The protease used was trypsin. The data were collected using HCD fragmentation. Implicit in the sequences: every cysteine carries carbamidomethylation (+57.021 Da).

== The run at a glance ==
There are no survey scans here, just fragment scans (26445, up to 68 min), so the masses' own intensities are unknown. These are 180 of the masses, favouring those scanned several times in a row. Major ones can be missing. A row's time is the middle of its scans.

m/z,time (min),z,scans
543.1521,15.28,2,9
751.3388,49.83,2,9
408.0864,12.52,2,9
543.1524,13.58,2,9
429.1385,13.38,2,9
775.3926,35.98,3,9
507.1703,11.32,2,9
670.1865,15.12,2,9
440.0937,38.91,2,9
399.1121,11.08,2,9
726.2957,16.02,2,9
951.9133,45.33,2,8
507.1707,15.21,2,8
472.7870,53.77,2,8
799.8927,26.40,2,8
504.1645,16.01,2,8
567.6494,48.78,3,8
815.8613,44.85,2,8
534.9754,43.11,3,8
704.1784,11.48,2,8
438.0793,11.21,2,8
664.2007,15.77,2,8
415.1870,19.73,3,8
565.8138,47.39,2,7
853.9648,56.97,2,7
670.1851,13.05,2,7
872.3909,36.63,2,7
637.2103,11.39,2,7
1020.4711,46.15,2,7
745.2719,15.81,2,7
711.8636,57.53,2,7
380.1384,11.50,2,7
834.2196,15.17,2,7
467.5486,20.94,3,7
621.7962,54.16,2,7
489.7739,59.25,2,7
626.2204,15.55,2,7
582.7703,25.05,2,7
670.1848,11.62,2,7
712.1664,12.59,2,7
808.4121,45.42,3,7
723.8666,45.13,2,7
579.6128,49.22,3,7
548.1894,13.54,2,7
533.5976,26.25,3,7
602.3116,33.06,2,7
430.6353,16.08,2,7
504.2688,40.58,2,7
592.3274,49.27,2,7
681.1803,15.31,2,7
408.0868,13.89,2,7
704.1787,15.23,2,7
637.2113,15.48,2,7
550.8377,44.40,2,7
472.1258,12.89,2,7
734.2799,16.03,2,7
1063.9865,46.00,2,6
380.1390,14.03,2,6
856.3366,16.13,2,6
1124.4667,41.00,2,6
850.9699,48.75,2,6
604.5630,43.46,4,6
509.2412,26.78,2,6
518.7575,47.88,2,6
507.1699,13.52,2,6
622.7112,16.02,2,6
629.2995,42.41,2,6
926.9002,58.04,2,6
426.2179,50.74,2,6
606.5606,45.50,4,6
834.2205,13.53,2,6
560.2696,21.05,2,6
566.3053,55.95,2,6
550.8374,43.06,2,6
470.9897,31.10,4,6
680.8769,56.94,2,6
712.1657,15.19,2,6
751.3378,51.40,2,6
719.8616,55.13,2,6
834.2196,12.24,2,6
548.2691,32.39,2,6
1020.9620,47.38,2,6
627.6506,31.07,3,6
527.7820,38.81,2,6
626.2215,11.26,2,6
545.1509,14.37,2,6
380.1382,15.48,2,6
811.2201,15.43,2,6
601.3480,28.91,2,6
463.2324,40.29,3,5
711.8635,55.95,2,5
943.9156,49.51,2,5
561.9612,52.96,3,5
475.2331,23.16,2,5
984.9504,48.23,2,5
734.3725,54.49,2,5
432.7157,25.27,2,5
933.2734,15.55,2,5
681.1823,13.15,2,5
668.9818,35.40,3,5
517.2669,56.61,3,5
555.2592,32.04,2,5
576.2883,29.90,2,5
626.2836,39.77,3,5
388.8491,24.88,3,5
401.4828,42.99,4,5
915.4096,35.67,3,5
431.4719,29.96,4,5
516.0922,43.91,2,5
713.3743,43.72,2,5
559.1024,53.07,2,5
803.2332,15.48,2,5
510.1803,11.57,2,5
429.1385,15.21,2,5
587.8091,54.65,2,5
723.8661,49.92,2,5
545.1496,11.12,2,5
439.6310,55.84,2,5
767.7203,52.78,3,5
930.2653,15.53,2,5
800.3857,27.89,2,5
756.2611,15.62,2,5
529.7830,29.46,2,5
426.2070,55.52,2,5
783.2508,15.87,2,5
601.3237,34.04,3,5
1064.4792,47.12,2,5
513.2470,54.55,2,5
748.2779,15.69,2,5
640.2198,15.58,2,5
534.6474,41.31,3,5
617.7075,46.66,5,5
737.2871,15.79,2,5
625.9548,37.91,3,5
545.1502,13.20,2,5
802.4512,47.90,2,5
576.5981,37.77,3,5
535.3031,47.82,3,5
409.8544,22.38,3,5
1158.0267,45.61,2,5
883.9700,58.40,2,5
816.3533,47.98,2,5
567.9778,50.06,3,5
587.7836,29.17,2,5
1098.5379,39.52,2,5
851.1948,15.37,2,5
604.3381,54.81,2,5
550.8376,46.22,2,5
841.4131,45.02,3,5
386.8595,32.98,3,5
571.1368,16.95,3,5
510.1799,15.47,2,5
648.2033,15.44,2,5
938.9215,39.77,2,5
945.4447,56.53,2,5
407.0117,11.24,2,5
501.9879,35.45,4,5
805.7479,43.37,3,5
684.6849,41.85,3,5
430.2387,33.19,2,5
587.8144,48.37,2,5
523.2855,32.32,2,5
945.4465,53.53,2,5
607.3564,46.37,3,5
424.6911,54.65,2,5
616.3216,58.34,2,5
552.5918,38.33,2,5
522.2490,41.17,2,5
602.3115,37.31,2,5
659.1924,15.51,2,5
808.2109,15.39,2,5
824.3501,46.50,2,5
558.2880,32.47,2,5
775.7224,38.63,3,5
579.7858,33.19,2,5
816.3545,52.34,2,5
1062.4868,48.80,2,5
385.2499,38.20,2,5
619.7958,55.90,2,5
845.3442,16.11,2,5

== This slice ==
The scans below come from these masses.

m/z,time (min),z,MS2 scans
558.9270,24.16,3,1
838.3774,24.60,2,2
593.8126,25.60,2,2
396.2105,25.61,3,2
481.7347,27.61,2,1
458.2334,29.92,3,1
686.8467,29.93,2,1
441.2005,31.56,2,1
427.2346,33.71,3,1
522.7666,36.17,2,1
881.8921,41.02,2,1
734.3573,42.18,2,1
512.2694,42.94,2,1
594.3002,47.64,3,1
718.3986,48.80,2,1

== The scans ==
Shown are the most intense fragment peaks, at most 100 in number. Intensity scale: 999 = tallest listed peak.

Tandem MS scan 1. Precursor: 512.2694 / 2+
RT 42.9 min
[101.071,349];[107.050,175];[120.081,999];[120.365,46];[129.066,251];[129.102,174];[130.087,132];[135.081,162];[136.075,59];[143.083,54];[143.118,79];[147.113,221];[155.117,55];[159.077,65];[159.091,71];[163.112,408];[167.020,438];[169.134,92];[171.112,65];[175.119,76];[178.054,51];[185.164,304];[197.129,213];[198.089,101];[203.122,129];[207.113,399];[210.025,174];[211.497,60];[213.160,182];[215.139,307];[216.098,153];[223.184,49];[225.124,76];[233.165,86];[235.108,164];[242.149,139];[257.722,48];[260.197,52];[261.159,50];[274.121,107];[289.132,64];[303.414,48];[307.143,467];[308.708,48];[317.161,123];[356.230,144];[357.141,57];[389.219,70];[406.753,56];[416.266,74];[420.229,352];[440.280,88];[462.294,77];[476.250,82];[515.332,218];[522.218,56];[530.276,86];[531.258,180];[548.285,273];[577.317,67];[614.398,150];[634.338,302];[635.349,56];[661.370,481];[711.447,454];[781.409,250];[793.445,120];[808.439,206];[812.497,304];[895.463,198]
Identified fragments: 147.113: y1 +K, 307.143: y2 +C, 420.229: y3 +I, 548.285: y4 +Q, 661.370: y5 +L, 808.439: y6 +F, 895.463: y7 +S, 129.066: b2 +GA, 216.098: b3 +S, 476.250: b5 +FL, 129.102: y1-18, 130.087: y1-17, 289.132: y2-18, 530.276: y4-18, 531.258: y4-17, 198.089: b3-18, 101.071: a2, 389.219: internal FLQ, 120.081: Imm-F
First choice: GASFLQICK (0.99)
Further peaks fit a co-eluting peptide: LVTPVVLQR/2 at m/z 512.83, with 175.119: y1, 213.160: b2, 515.332: y4, 614.398: y5, 711.447: y6, 812.497: y7

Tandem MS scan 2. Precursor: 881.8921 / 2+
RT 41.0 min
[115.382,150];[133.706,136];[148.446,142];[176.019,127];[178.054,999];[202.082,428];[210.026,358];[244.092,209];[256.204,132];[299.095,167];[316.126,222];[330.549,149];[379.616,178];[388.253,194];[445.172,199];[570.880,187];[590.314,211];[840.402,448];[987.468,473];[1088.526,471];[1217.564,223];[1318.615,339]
Identified fragments: 388.253: y3 +LQK, 590.314: y5 +SD, 840.402: y7 +SY, 987.468: y8 +F, 1088.526: y9 +T, 1217.564: y10 +E, 1318.615: y11 +T, 202.082: b2 +SN, 316.126: b3 +N, 445.172: b4 +E, 299.095: b3-17, 244.092: internal NE
First choice: SNNETETFSYSDLQK (0.99)

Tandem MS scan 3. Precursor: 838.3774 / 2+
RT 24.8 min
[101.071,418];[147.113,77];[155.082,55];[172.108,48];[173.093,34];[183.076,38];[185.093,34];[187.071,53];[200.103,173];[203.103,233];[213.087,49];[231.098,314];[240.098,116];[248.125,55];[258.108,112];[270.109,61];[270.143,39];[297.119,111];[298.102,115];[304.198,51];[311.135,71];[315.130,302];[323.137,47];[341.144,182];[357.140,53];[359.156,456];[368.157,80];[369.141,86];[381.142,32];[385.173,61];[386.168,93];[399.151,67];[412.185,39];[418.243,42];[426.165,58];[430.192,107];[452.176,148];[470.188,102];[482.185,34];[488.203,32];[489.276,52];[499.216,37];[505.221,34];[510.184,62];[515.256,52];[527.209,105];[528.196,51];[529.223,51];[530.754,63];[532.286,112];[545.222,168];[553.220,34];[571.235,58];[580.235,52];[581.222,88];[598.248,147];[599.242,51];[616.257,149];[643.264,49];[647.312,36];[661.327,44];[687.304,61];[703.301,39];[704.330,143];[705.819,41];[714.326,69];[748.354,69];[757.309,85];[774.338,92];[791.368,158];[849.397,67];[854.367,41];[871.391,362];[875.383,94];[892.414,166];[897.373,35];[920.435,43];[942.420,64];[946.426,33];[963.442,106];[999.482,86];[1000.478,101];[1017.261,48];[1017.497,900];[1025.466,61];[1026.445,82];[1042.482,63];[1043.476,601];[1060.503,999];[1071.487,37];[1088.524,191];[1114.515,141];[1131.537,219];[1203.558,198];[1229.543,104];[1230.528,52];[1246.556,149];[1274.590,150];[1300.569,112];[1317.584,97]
Identified fragments: 147.113: y1 +K, 304.198: y2 +R(cit), 418.243: y3 +N, 532.286: y4 +N, 647.312: y5 +D, 704.330: y6 +G, 791.368: y7 +S, 892.414: y8 +T, 963.442: y9 +A, 1060.503: y10 +P, 530.754: y10^2+, 1131.537: y11 +A, 1246.556: y12 +D, 231.098: b2 +TE, 359.156: b3 +Q, 430.192: b4 +A, 545.222: b5 +D, 616.257: b6 +A, 515.256: y4-17, 687.304: y6-17, 774.338: y7-17, 875.383: y8-17, 946.426: y9-17, 1042.482: y10-18, 1043.476: y10-17, 1114.515: y11-17, 1229.543: y12-17, 1300.569: y13-17, 714.326: y14-18^2+, 213.087: b2-18, 341.144: b3-18, 412.185: b4-18, 527.209: b5-18, 528.196: b5-17, 598.248: b6-18, 203.103: a2, 155.082: internal AT-18, 172.108: internal QA-28, 173.093: internal AT, 187.071: internal AD, 200.103: internal QA, 240.098: internal EQ-18, 258.108: internal EQ, 270.143: internal PAT, 315.130: internal QAD, 386.168: internal QADA, 529.223: internal PATSGD, 101.071: Imm-Q
First choice: TEQADAPATSGDNNR(cit)K (0.75); or TEQADAPATSGDNN(deam)RK (0.15)
Localization is not certain.

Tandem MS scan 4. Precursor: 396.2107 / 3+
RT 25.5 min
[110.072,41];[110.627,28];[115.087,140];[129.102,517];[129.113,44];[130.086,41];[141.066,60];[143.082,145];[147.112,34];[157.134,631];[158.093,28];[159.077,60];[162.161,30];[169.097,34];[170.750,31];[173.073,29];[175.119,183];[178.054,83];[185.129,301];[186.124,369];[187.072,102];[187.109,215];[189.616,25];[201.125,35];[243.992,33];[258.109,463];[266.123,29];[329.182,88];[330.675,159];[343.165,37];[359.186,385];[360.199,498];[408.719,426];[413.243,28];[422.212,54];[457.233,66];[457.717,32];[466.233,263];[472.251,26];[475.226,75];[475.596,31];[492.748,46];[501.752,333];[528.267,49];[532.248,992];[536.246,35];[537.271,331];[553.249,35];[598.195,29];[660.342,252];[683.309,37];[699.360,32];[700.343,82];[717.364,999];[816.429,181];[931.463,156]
Identified fragments: 175.119: y1 +R, 360.199: y3 +GQ, 475.226: y4 +D, 532.248: y5 +G, 660.342: y6 +K, 330.675: y6^2+, 717.364: y7 +G, 359.186: y7^2+, 816.429: y8 +V, 408.719: y8^2+, 931.463: y9 +D, 466.233: y9^2+, 501.752: y10^2+ +A, 537.271: y11^2+ +A, 185.129: b2 +LA, 158.093: y1-17, 699.360: y7-18, 700.343: y7-17, 457.233: y9-18^2+, 457.717: y9-17^2+, 492.748: y10-18^2+, 528.267: y11-18^2+, 157.134: a2, 115.087: internal AA-28, 143.082: internal AA, 159.077: internal AD-28, 186.124: internal GK, 187.072: internal AD, 258.109: internal AAD, 129.113: Imm-R
First choice: LAADVGKGDGQR (0.99)

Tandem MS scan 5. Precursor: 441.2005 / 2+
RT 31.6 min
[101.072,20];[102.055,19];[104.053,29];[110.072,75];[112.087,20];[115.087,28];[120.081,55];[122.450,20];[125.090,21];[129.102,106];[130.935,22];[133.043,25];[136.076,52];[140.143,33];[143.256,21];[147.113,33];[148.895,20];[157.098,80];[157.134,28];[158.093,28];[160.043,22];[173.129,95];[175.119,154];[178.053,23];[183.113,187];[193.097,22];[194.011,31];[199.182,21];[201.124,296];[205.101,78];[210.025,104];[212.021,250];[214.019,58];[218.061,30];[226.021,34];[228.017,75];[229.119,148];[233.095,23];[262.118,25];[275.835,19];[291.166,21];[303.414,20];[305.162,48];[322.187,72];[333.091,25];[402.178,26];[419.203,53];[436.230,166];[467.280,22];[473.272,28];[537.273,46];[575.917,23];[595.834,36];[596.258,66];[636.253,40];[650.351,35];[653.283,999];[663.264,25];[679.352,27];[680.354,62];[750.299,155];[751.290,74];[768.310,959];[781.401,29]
Identified fragments: 175.119: y1 +R, 322.187: y2 +F, 436.230: y3 +N, 596.258: y4 +C, 653.283: y5 +G, 768.310: y6 +D, 229.119: b2 +LD, 158.093: y1-17, 305.162: y2-17, 419.203: y3-17, 636.253: y5-17, 750.299: y6-18, 751.290: y6-17, 201.124: a2, 218.061: internal GC, 262.118: internal NF, 112.087: Imm-R-17, 120.081: Imm-F, 133.043: Imm-C(cam)
First choice: LDGCNFR (0.99)

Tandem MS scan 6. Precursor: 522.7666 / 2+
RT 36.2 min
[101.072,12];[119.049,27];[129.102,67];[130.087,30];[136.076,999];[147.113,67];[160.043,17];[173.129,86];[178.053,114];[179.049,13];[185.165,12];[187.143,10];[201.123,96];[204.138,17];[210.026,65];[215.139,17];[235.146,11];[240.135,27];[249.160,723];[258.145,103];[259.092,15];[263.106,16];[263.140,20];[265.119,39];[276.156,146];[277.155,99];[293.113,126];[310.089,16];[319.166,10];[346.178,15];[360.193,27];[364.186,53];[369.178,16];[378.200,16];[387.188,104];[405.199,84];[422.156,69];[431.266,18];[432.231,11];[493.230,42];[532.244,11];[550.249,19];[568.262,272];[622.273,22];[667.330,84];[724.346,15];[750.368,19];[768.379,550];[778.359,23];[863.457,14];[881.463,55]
Identified fragments: 147.113: y1 +K, 276.156: y2 +E, 405.199: y3 +E, 568.262: y4 +Y, 667.330: y5 +V, 768.379: y6 +T, 881.463: y7 +I, 277.155: b2 +YI, 378.200: b3 +T, 129.102: y1-18, 130.087: y1-17, 258.145: y2-18, 387.188: y3-18, 550.249: y4-18, 750.368: y6-18, 863.457: y7-18, 432.231: y7-18^2+, 360.193: b3-18, 249.160: a2, 173.129: internal TV-28, 187.143: internal IT-28, 201.123: internal TV, 215.139: internal IT, 235.146: internal VY-28, 259.092: internal EE, 263.140: internal VY, 265.119: internal YE-28, 293.113: internal YE, 346.178: internal TVY-18, 364.186: internal TVY, 422.156: internal YEE, 493.230: internal TVYE, 136.076: Imm-Y
First choice: YITVYEEK (0.99)

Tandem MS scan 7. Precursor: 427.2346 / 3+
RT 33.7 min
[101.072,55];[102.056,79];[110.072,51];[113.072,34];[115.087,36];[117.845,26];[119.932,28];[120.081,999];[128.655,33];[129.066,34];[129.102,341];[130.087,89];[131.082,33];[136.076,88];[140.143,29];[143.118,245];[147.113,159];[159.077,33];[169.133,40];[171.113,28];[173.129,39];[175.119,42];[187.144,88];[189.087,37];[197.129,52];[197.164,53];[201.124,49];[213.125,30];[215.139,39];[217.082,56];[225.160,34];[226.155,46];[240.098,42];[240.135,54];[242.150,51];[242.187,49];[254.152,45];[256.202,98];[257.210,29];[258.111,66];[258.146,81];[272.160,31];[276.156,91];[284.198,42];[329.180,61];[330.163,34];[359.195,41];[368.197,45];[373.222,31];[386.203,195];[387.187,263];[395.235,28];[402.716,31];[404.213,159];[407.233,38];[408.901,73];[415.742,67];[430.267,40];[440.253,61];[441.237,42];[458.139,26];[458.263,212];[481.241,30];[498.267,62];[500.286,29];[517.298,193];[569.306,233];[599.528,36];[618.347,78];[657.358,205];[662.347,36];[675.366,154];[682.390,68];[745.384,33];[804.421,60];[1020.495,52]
Identified fragments: 147.113: y1 +K, 276.156: y2 +E, 404.213: y3 +Q, 517.298: y4 +I, 618.347: y5 +T, 675.366: y6 +G, 242.187: b2 +KL, 458.263: b4 +SE, 662.347: b6 +FG, 129.102: y1-18, 130.087: y1-17, 258.146: y2-18, 386.203: y3-18, 387.187: y3-17, 657.358: y6-18, 329.180: y6-18^2+, 804.421: y7-18, 402.716: y7-18^2+, 1020.495: y9-18, 225.160: b2-17, 440.253: b4-18, 441.237: b4-17, 745.384: b7-18, 430.267: a4, 131.082: internal GT-28, 159.077: internal GT, 173.129: internal LS-28, 187.144: internal TI-28, 189.087: internal SE-28, 197.129: internal TI-18, 201.124: internal LS, 215.139: internal TI, 217.082: internal SE, 240.098: internal QE-18, 242.150: internal IQ, 254.152: internal GTI-18, 258.111: internal QE, 272.160: internal GTI, 101.072: Imm-Q, 102.056: Imm-E, 120.081: Imm-F
First choice: KLSEFGTIQEK (0.99)

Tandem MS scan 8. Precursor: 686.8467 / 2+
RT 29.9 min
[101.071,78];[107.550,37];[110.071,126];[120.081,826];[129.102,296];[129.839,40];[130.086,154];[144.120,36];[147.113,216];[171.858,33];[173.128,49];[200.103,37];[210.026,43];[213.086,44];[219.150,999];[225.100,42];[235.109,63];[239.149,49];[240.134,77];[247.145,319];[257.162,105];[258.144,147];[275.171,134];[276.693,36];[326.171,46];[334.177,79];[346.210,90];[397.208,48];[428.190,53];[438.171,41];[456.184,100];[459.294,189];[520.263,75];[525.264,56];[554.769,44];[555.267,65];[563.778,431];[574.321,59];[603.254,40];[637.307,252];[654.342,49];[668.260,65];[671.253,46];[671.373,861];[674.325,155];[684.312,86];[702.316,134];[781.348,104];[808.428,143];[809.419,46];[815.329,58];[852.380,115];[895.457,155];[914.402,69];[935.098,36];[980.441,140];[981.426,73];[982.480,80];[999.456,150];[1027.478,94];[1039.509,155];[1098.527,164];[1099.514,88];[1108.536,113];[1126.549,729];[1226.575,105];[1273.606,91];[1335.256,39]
Identified fragments: 147.113: y1 +K, 275.171: y2 +Q, 346.210: y3 +A, 459.294: y4 +L, 574.321: y5 +D, 671.373: y6 +P, 808.428: y7 +H, 895.457: y8 +S, 982.480: y9 +S, 1039.509: y10 +G, 520.263: y10^2+, 1126.549: y11 +S, 563.778: y11^2+, 1273.606: y12 +F, 637.307: y12^2+, 247.145: b2 +VF, 334.177: b3 +S, 702.316: b7, 914.402: b9 +PD, 1027.478: b10 +L, 1098.527: b11 +A, 1226.575: b12 +Q, 129.102: y1-18, 130.086: y1-17, 257.162: y2-18, 258.144: y2-17, 654.342: y6-17, 1108.536: y11-18, 554.769: y11-18^2+, 555.267: y11-17^2+, 684.312: b7-18, 219.150: a2, 674.325: a7, 200.103: internal AQ, 213.086: internal PD, 225.100: internal SH, 235.109: internal FS, 326.171: internal PDL, 397.208: internal PDLA, 525.264: internal PDLAQ, 101.071: Imm-Q, 110.071: Imm-H, 120.081: Imm-F
First choice: VFSGSSHPDLAQK (0.99)

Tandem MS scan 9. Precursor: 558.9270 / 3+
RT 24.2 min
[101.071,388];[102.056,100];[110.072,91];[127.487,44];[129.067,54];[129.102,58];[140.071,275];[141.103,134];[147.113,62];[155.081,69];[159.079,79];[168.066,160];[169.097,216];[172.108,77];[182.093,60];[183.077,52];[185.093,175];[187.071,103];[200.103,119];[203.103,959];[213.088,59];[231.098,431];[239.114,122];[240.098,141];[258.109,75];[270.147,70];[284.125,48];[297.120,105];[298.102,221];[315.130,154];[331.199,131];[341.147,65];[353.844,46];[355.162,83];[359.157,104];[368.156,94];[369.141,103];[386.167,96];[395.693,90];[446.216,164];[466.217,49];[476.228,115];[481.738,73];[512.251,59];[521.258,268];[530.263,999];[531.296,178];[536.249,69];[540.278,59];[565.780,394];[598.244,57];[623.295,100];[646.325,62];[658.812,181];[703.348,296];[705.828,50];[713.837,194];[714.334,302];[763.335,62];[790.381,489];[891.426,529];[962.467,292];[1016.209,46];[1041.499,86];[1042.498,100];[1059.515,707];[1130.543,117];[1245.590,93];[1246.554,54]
Identified fragments: 147.113: y1 +K, 531.296: y4 +NNR, 646.325: y5 +D, 703.348: y6 +G, 790.381: y7 +S, 395.693: y7^2+, 891.426: y8 +T, 446.216: y8^2+, 962.467: y9 +A, 481.738: y9^2+, 1059.515: y10 +P, 530.263: y10^2+, 1130.543: y11 +A, 565.780: y11^2+, 1245.590: y12 +D, 623.295: y12^2+, 658.812: y13^2+ +A, 231.098: b2 +TE, 359.157: b3 +Q, 129.102: y1-18, 1041.499: y10-18, 1042.498: y10-17, 521.258: y10-18^2+, 713.837: y14-18^2+, 714.334: y14-17^2+, 213.088: b2-18, 341.147: b3-18, 598.244: b6-18, 203.103: a2, 141.103: internal AP-28, 169.097: internal AP, 172.108: internal QA-28, 187.071: internal AD, 200.103: internal QA, 240.098: internal EQ-18, 258.109: internal EQ, 270.147: internal PAT, 284.125: internal DAP, 315.130: internal QAD, 355.162: internal ADAP, 386.167: internal QADA, 101.071: Imm-Q, 102.056: Imm-E
First choice: TEQADAPATSGDNNRK (0.99)

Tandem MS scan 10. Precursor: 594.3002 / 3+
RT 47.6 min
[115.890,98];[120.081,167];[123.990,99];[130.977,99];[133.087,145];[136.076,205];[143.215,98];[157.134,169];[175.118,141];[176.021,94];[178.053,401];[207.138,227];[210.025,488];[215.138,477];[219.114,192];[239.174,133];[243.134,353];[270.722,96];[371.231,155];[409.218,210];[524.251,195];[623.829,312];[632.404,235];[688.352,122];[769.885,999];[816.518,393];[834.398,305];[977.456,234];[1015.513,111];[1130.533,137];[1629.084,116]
Identified fragments: 175.118: y1 +R, 409.218: y3 +FS, 524.251: y4 +D, 977.456: y9, 623.829: y11^2+ +LR, 688.352: y12^2+ +E, 769.885: y13^2+ +Y, 834.398: y14^2+ +E, 243.134: b2 +LE, 215.138: a2, 120.081: Imm-F, 136.076: Imm-Y
First choice: LEYELRPGALDDFSR (0.99)

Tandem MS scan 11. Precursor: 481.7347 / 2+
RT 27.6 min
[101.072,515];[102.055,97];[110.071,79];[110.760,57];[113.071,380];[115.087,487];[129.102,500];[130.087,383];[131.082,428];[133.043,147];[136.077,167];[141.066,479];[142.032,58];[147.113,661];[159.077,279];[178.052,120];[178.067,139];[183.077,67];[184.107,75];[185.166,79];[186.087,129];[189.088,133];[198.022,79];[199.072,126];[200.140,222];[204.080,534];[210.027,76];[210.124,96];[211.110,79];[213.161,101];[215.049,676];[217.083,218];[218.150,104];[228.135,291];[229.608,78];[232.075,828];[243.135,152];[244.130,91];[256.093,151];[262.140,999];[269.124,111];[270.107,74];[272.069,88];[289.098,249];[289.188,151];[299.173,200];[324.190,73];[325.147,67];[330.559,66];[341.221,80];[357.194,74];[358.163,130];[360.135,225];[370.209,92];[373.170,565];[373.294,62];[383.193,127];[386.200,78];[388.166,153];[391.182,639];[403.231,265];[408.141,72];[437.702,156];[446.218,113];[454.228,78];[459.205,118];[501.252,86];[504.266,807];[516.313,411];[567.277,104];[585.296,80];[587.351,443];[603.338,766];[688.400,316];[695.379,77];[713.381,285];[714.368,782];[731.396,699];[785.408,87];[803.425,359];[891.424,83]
Identified fragments: 147.113: y1 +K, 262.140: y2 +D, 391.182: y3 +E, 504.266: y4 +I, 603.338: y5 +V, 731.396: y6 +Q, 891.424: y7 +C, 446.218: y7^2+, 232.075: b2 +AC, 360.135: b3 +Q, 459.205: b4 +V, 129.102: y1-18, 130.087: y1-17, 244.130: y2-18, 373.170: y3-18, 713.381: y6-18, 714.368: y6-17, 357.194: y6-18^2+, 437.702: y7-17^2+, 204.080: a2, 185.166: internal VI-28, 200.140: internal QV-28, 213.161: internal VI, 228.135: internal QV, 243.135: internal IE, 289.098: internal CQ, 341.221: internal QVI, 358.163: internal IED, 388.166: internal CQV, 501.252: internal CQVI, 101.072: Imm-Q, 102.055: Imm-E, 133.043: Imm-C(cam)
First choice: ACQVIEDK (0.99)

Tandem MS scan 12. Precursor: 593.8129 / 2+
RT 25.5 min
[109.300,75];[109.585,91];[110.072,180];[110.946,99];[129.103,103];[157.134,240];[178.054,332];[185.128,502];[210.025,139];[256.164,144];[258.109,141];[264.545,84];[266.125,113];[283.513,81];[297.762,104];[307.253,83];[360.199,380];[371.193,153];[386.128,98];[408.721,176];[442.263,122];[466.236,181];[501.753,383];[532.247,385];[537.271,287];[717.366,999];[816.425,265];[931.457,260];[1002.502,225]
Same neutral mass as scan 4, at another charge and at about the same time. Recurring here: that scan's y5, y7, y8, y8^2+, y9, y9^2+, y10^2+ and y11^2+.
Identified fragments: 360.199: y3 +GQR, 532.247: y5 +GD, 717.366: y7 +GK, 816.425: y8 +V, 408.721: y8^2+, 931.457: y9 +D, 466.236: y9^2+, 1002.502: y10 +A, 501.753: y10^2+, 537.271: y11^2+ +A, 185.128: b2 +LA, 256.164: b3 +A, 371.193: b4 +D, 157.134: a2, 258.109: internal AAD
First choice: LAADVGKGDGQR (0.99)

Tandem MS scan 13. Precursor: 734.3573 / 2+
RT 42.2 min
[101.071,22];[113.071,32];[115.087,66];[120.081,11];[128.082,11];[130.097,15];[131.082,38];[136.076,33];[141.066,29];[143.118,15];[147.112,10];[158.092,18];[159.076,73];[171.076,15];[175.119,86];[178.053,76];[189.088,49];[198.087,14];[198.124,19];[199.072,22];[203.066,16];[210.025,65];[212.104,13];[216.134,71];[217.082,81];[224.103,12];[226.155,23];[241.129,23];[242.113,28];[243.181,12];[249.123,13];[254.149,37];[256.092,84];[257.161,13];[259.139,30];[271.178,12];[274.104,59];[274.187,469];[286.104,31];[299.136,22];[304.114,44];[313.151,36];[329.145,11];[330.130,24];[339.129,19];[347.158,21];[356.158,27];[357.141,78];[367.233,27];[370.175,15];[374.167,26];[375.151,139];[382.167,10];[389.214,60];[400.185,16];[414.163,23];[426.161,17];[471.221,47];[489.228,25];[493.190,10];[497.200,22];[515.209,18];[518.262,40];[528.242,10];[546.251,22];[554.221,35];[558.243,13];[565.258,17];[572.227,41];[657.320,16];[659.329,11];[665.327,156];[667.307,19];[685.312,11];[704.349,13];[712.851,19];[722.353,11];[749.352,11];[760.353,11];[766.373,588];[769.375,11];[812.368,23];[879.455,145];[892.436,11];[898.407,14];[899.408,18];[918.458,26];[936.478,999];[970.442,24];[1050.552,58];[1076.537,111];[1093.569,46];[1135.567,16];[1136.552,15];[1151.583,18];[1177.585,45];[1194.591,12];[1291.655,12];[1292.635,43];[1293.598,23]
Identified fragments: 175.119: y1 +R, 274.187: y2 +V, 389.214: y3 +D, 518.262: y4 +E, 665.327: y5 +F, 766.373: y6 +T, 879.455: y7 +I, 936.478: y8 +G, 1093.569: y9 +R(cit), 159.076: b2 +AS, 274.104: b3 +D, 375.151: b4 +T, 1293.598: b12, 158.092: y1-17, 257.161: y2-17, 749.352: y6-17, 918.458: y8-18, 1076.537: y9-17, 1177.585: y10-17, 141.066: b2-18, 256.092: b3-18, 357.141: b4-18, 515.209: b5-17, 572.227: b6-17, 685.312: b7-17, 131.082: a2, 347.158: a4, 189.088: internal DT-28, 199.072: internal DT-18, 203.066: internal SD, 217.082: internal DT, 241.129: internal TR(cit)-18, 249.123: internal TF, 259.139: internal TR(cit), 286.104: internal SDT-18, 304.114: internal SDT, 356.158: internal DTR(cit)-18, 374.167: internal DTR(cit), 493.190: internal TFED, 120.081: Imm-F
First choice: ASDTR(cit)GITFEDVR (0.90)

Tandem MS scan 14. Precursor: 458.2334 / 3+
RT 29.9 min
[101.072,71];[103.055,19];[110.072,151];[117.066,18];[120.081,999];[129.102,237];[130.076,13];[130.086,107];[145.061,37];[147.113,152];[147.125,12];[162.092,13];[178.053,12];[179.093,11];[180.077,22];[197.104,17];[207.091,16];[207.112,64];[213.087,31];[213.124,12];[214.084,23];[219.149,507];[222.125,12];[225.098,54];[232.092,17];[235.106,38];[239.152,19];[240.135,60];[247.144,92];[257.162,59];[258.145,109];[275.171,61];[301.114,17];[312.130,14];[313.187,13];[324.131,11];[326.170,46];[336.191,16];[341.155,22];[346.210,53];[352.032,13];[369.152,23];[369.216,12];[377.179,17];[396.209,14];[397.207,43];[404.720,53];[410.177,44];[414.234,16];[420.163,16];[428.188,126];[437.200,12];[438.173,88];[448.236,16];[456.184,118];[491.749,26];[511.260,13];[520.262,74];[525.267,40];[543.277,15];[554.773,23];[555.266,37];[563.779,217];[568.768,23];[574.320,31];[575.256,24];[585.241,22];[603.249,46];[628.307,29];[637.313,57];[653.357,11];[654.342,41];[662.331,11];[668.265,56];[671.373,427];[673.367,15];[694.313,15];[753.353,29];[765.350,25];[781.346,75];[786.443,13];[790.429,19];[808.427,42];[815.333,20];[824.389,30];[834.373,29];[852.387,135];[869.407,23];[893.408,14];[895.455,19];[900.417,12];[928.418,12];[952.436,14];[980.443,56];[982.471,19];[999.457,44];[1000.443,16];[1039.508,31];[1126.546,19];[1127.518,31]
Same neutral mass as scan 8, in a different charge state and at about the same time. Shared peaks include that scan's y5, y6, y7, y10, y10^2+, y11, y11^2+ and y12^2+.
Identified fragments: 147.113: y1 +K, 275.171: y2 +Q, 346.210: y3 +A, 574.320: y5 +DL, 671.373: y6 +P, 336.191: y6^2+, 808.427: y7 +H, 404.720: y7^2+, 448.236: y8^2+ +S, 491.749: y9^2+ +S, 1039.508: y10 +G, 520.262: y10^2+, 1126.546: y11 +S, 563.779: y11^2+, 637.313: y12^2+ +F, 247.144: b2 +VF, 129.102: y1-18, 130.086: y1-17, 257.162: y2-18, 258.145: y2-17, 653.357: y6-18, 654.342: y6-17, 790.429: y7-18, 396.209: y7-17^2+, 511.260: y10-18^2+, 554.773: y11-18^2+, 555.266: y11-17^2+, 628.307: y12-18^2+, 219.149: a2, 117.066: internal SG-28, 145.061: internal SG, 197.104: internal SH-28, 207.112: internal FS-28, 213.087: internal PD, 214.084: internal SGS-18, 225.098: internal SH, 232.092: internal SGS, 235.106: internal FS, 312.130: internal SSH, 313.187: internal LAQ, 326.170: internal PDL, 369.152: internal GSSH, 397.207: internal PDLA, 525.267: internal PDLAQ, 101.072: Imm-Q, 110.072: Imm-H, 120.081: Imm-F
First choice: VFSGSSHPDLAQK (0.99)

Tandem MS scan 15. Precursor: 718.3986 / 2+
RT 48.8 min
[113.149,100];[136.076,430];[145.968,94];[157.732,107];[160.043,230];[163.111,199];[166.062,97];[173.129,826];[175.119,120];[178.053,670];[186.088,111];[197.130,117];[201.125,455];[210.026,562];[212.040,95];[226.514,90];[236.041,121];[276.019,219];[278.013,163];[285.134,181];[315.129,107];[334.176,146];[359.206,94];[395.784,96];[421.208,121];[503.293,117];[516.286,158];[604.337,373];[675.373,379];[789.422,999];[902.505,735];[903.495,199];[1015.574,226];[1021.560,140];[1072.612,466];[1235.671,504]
Identified fragments: 175.119: y1 +R, 503.293: y5, 604.337: y6 +T, 675.373: y7 +A, 789.422: y8 +N, 902.505: y9 +L, 1015.574: y10 +L, 1072.612: y11 +G, 1235.671: y12 +Y, 201.125: b2 +TV, 421.208: b4 +YG, 516.286: b5-18, 173.129: a2, 186.088: internal NA, 334.176: internal YGL, 136.076: Imm-Y
First choice: TVYGLLNATSAAVR (0.99)

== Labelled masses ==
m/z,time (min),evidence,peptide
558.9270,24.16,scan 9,TEQADAPATSGDNNRK
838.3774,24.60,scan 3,TEQADAPATSGDNNR(cit)K (site uncertain)
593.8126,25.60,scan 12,LAADVGKGDGQR
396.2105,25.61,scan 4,LAADVGKGDGQR
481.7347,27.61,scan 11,ACQVIEDK
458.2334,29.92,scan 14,VFSGSSHPDLAQK
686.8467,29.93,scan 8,VFSGSSHPDLAQK
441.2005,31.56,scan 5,LDGCNFR
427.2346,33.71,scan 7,KLSEFGTIQEK
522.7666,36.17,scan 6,YITVYEEK
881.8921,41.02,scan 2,SNNETETFSYSDLQK
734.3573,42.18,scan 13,ASDTR(cit)GITFEDVR
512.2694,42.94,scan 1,GASFLQICK
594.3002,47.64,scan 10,LEYELRPGALDDFSR
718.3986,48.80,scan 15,TVYGLLNATSAAVR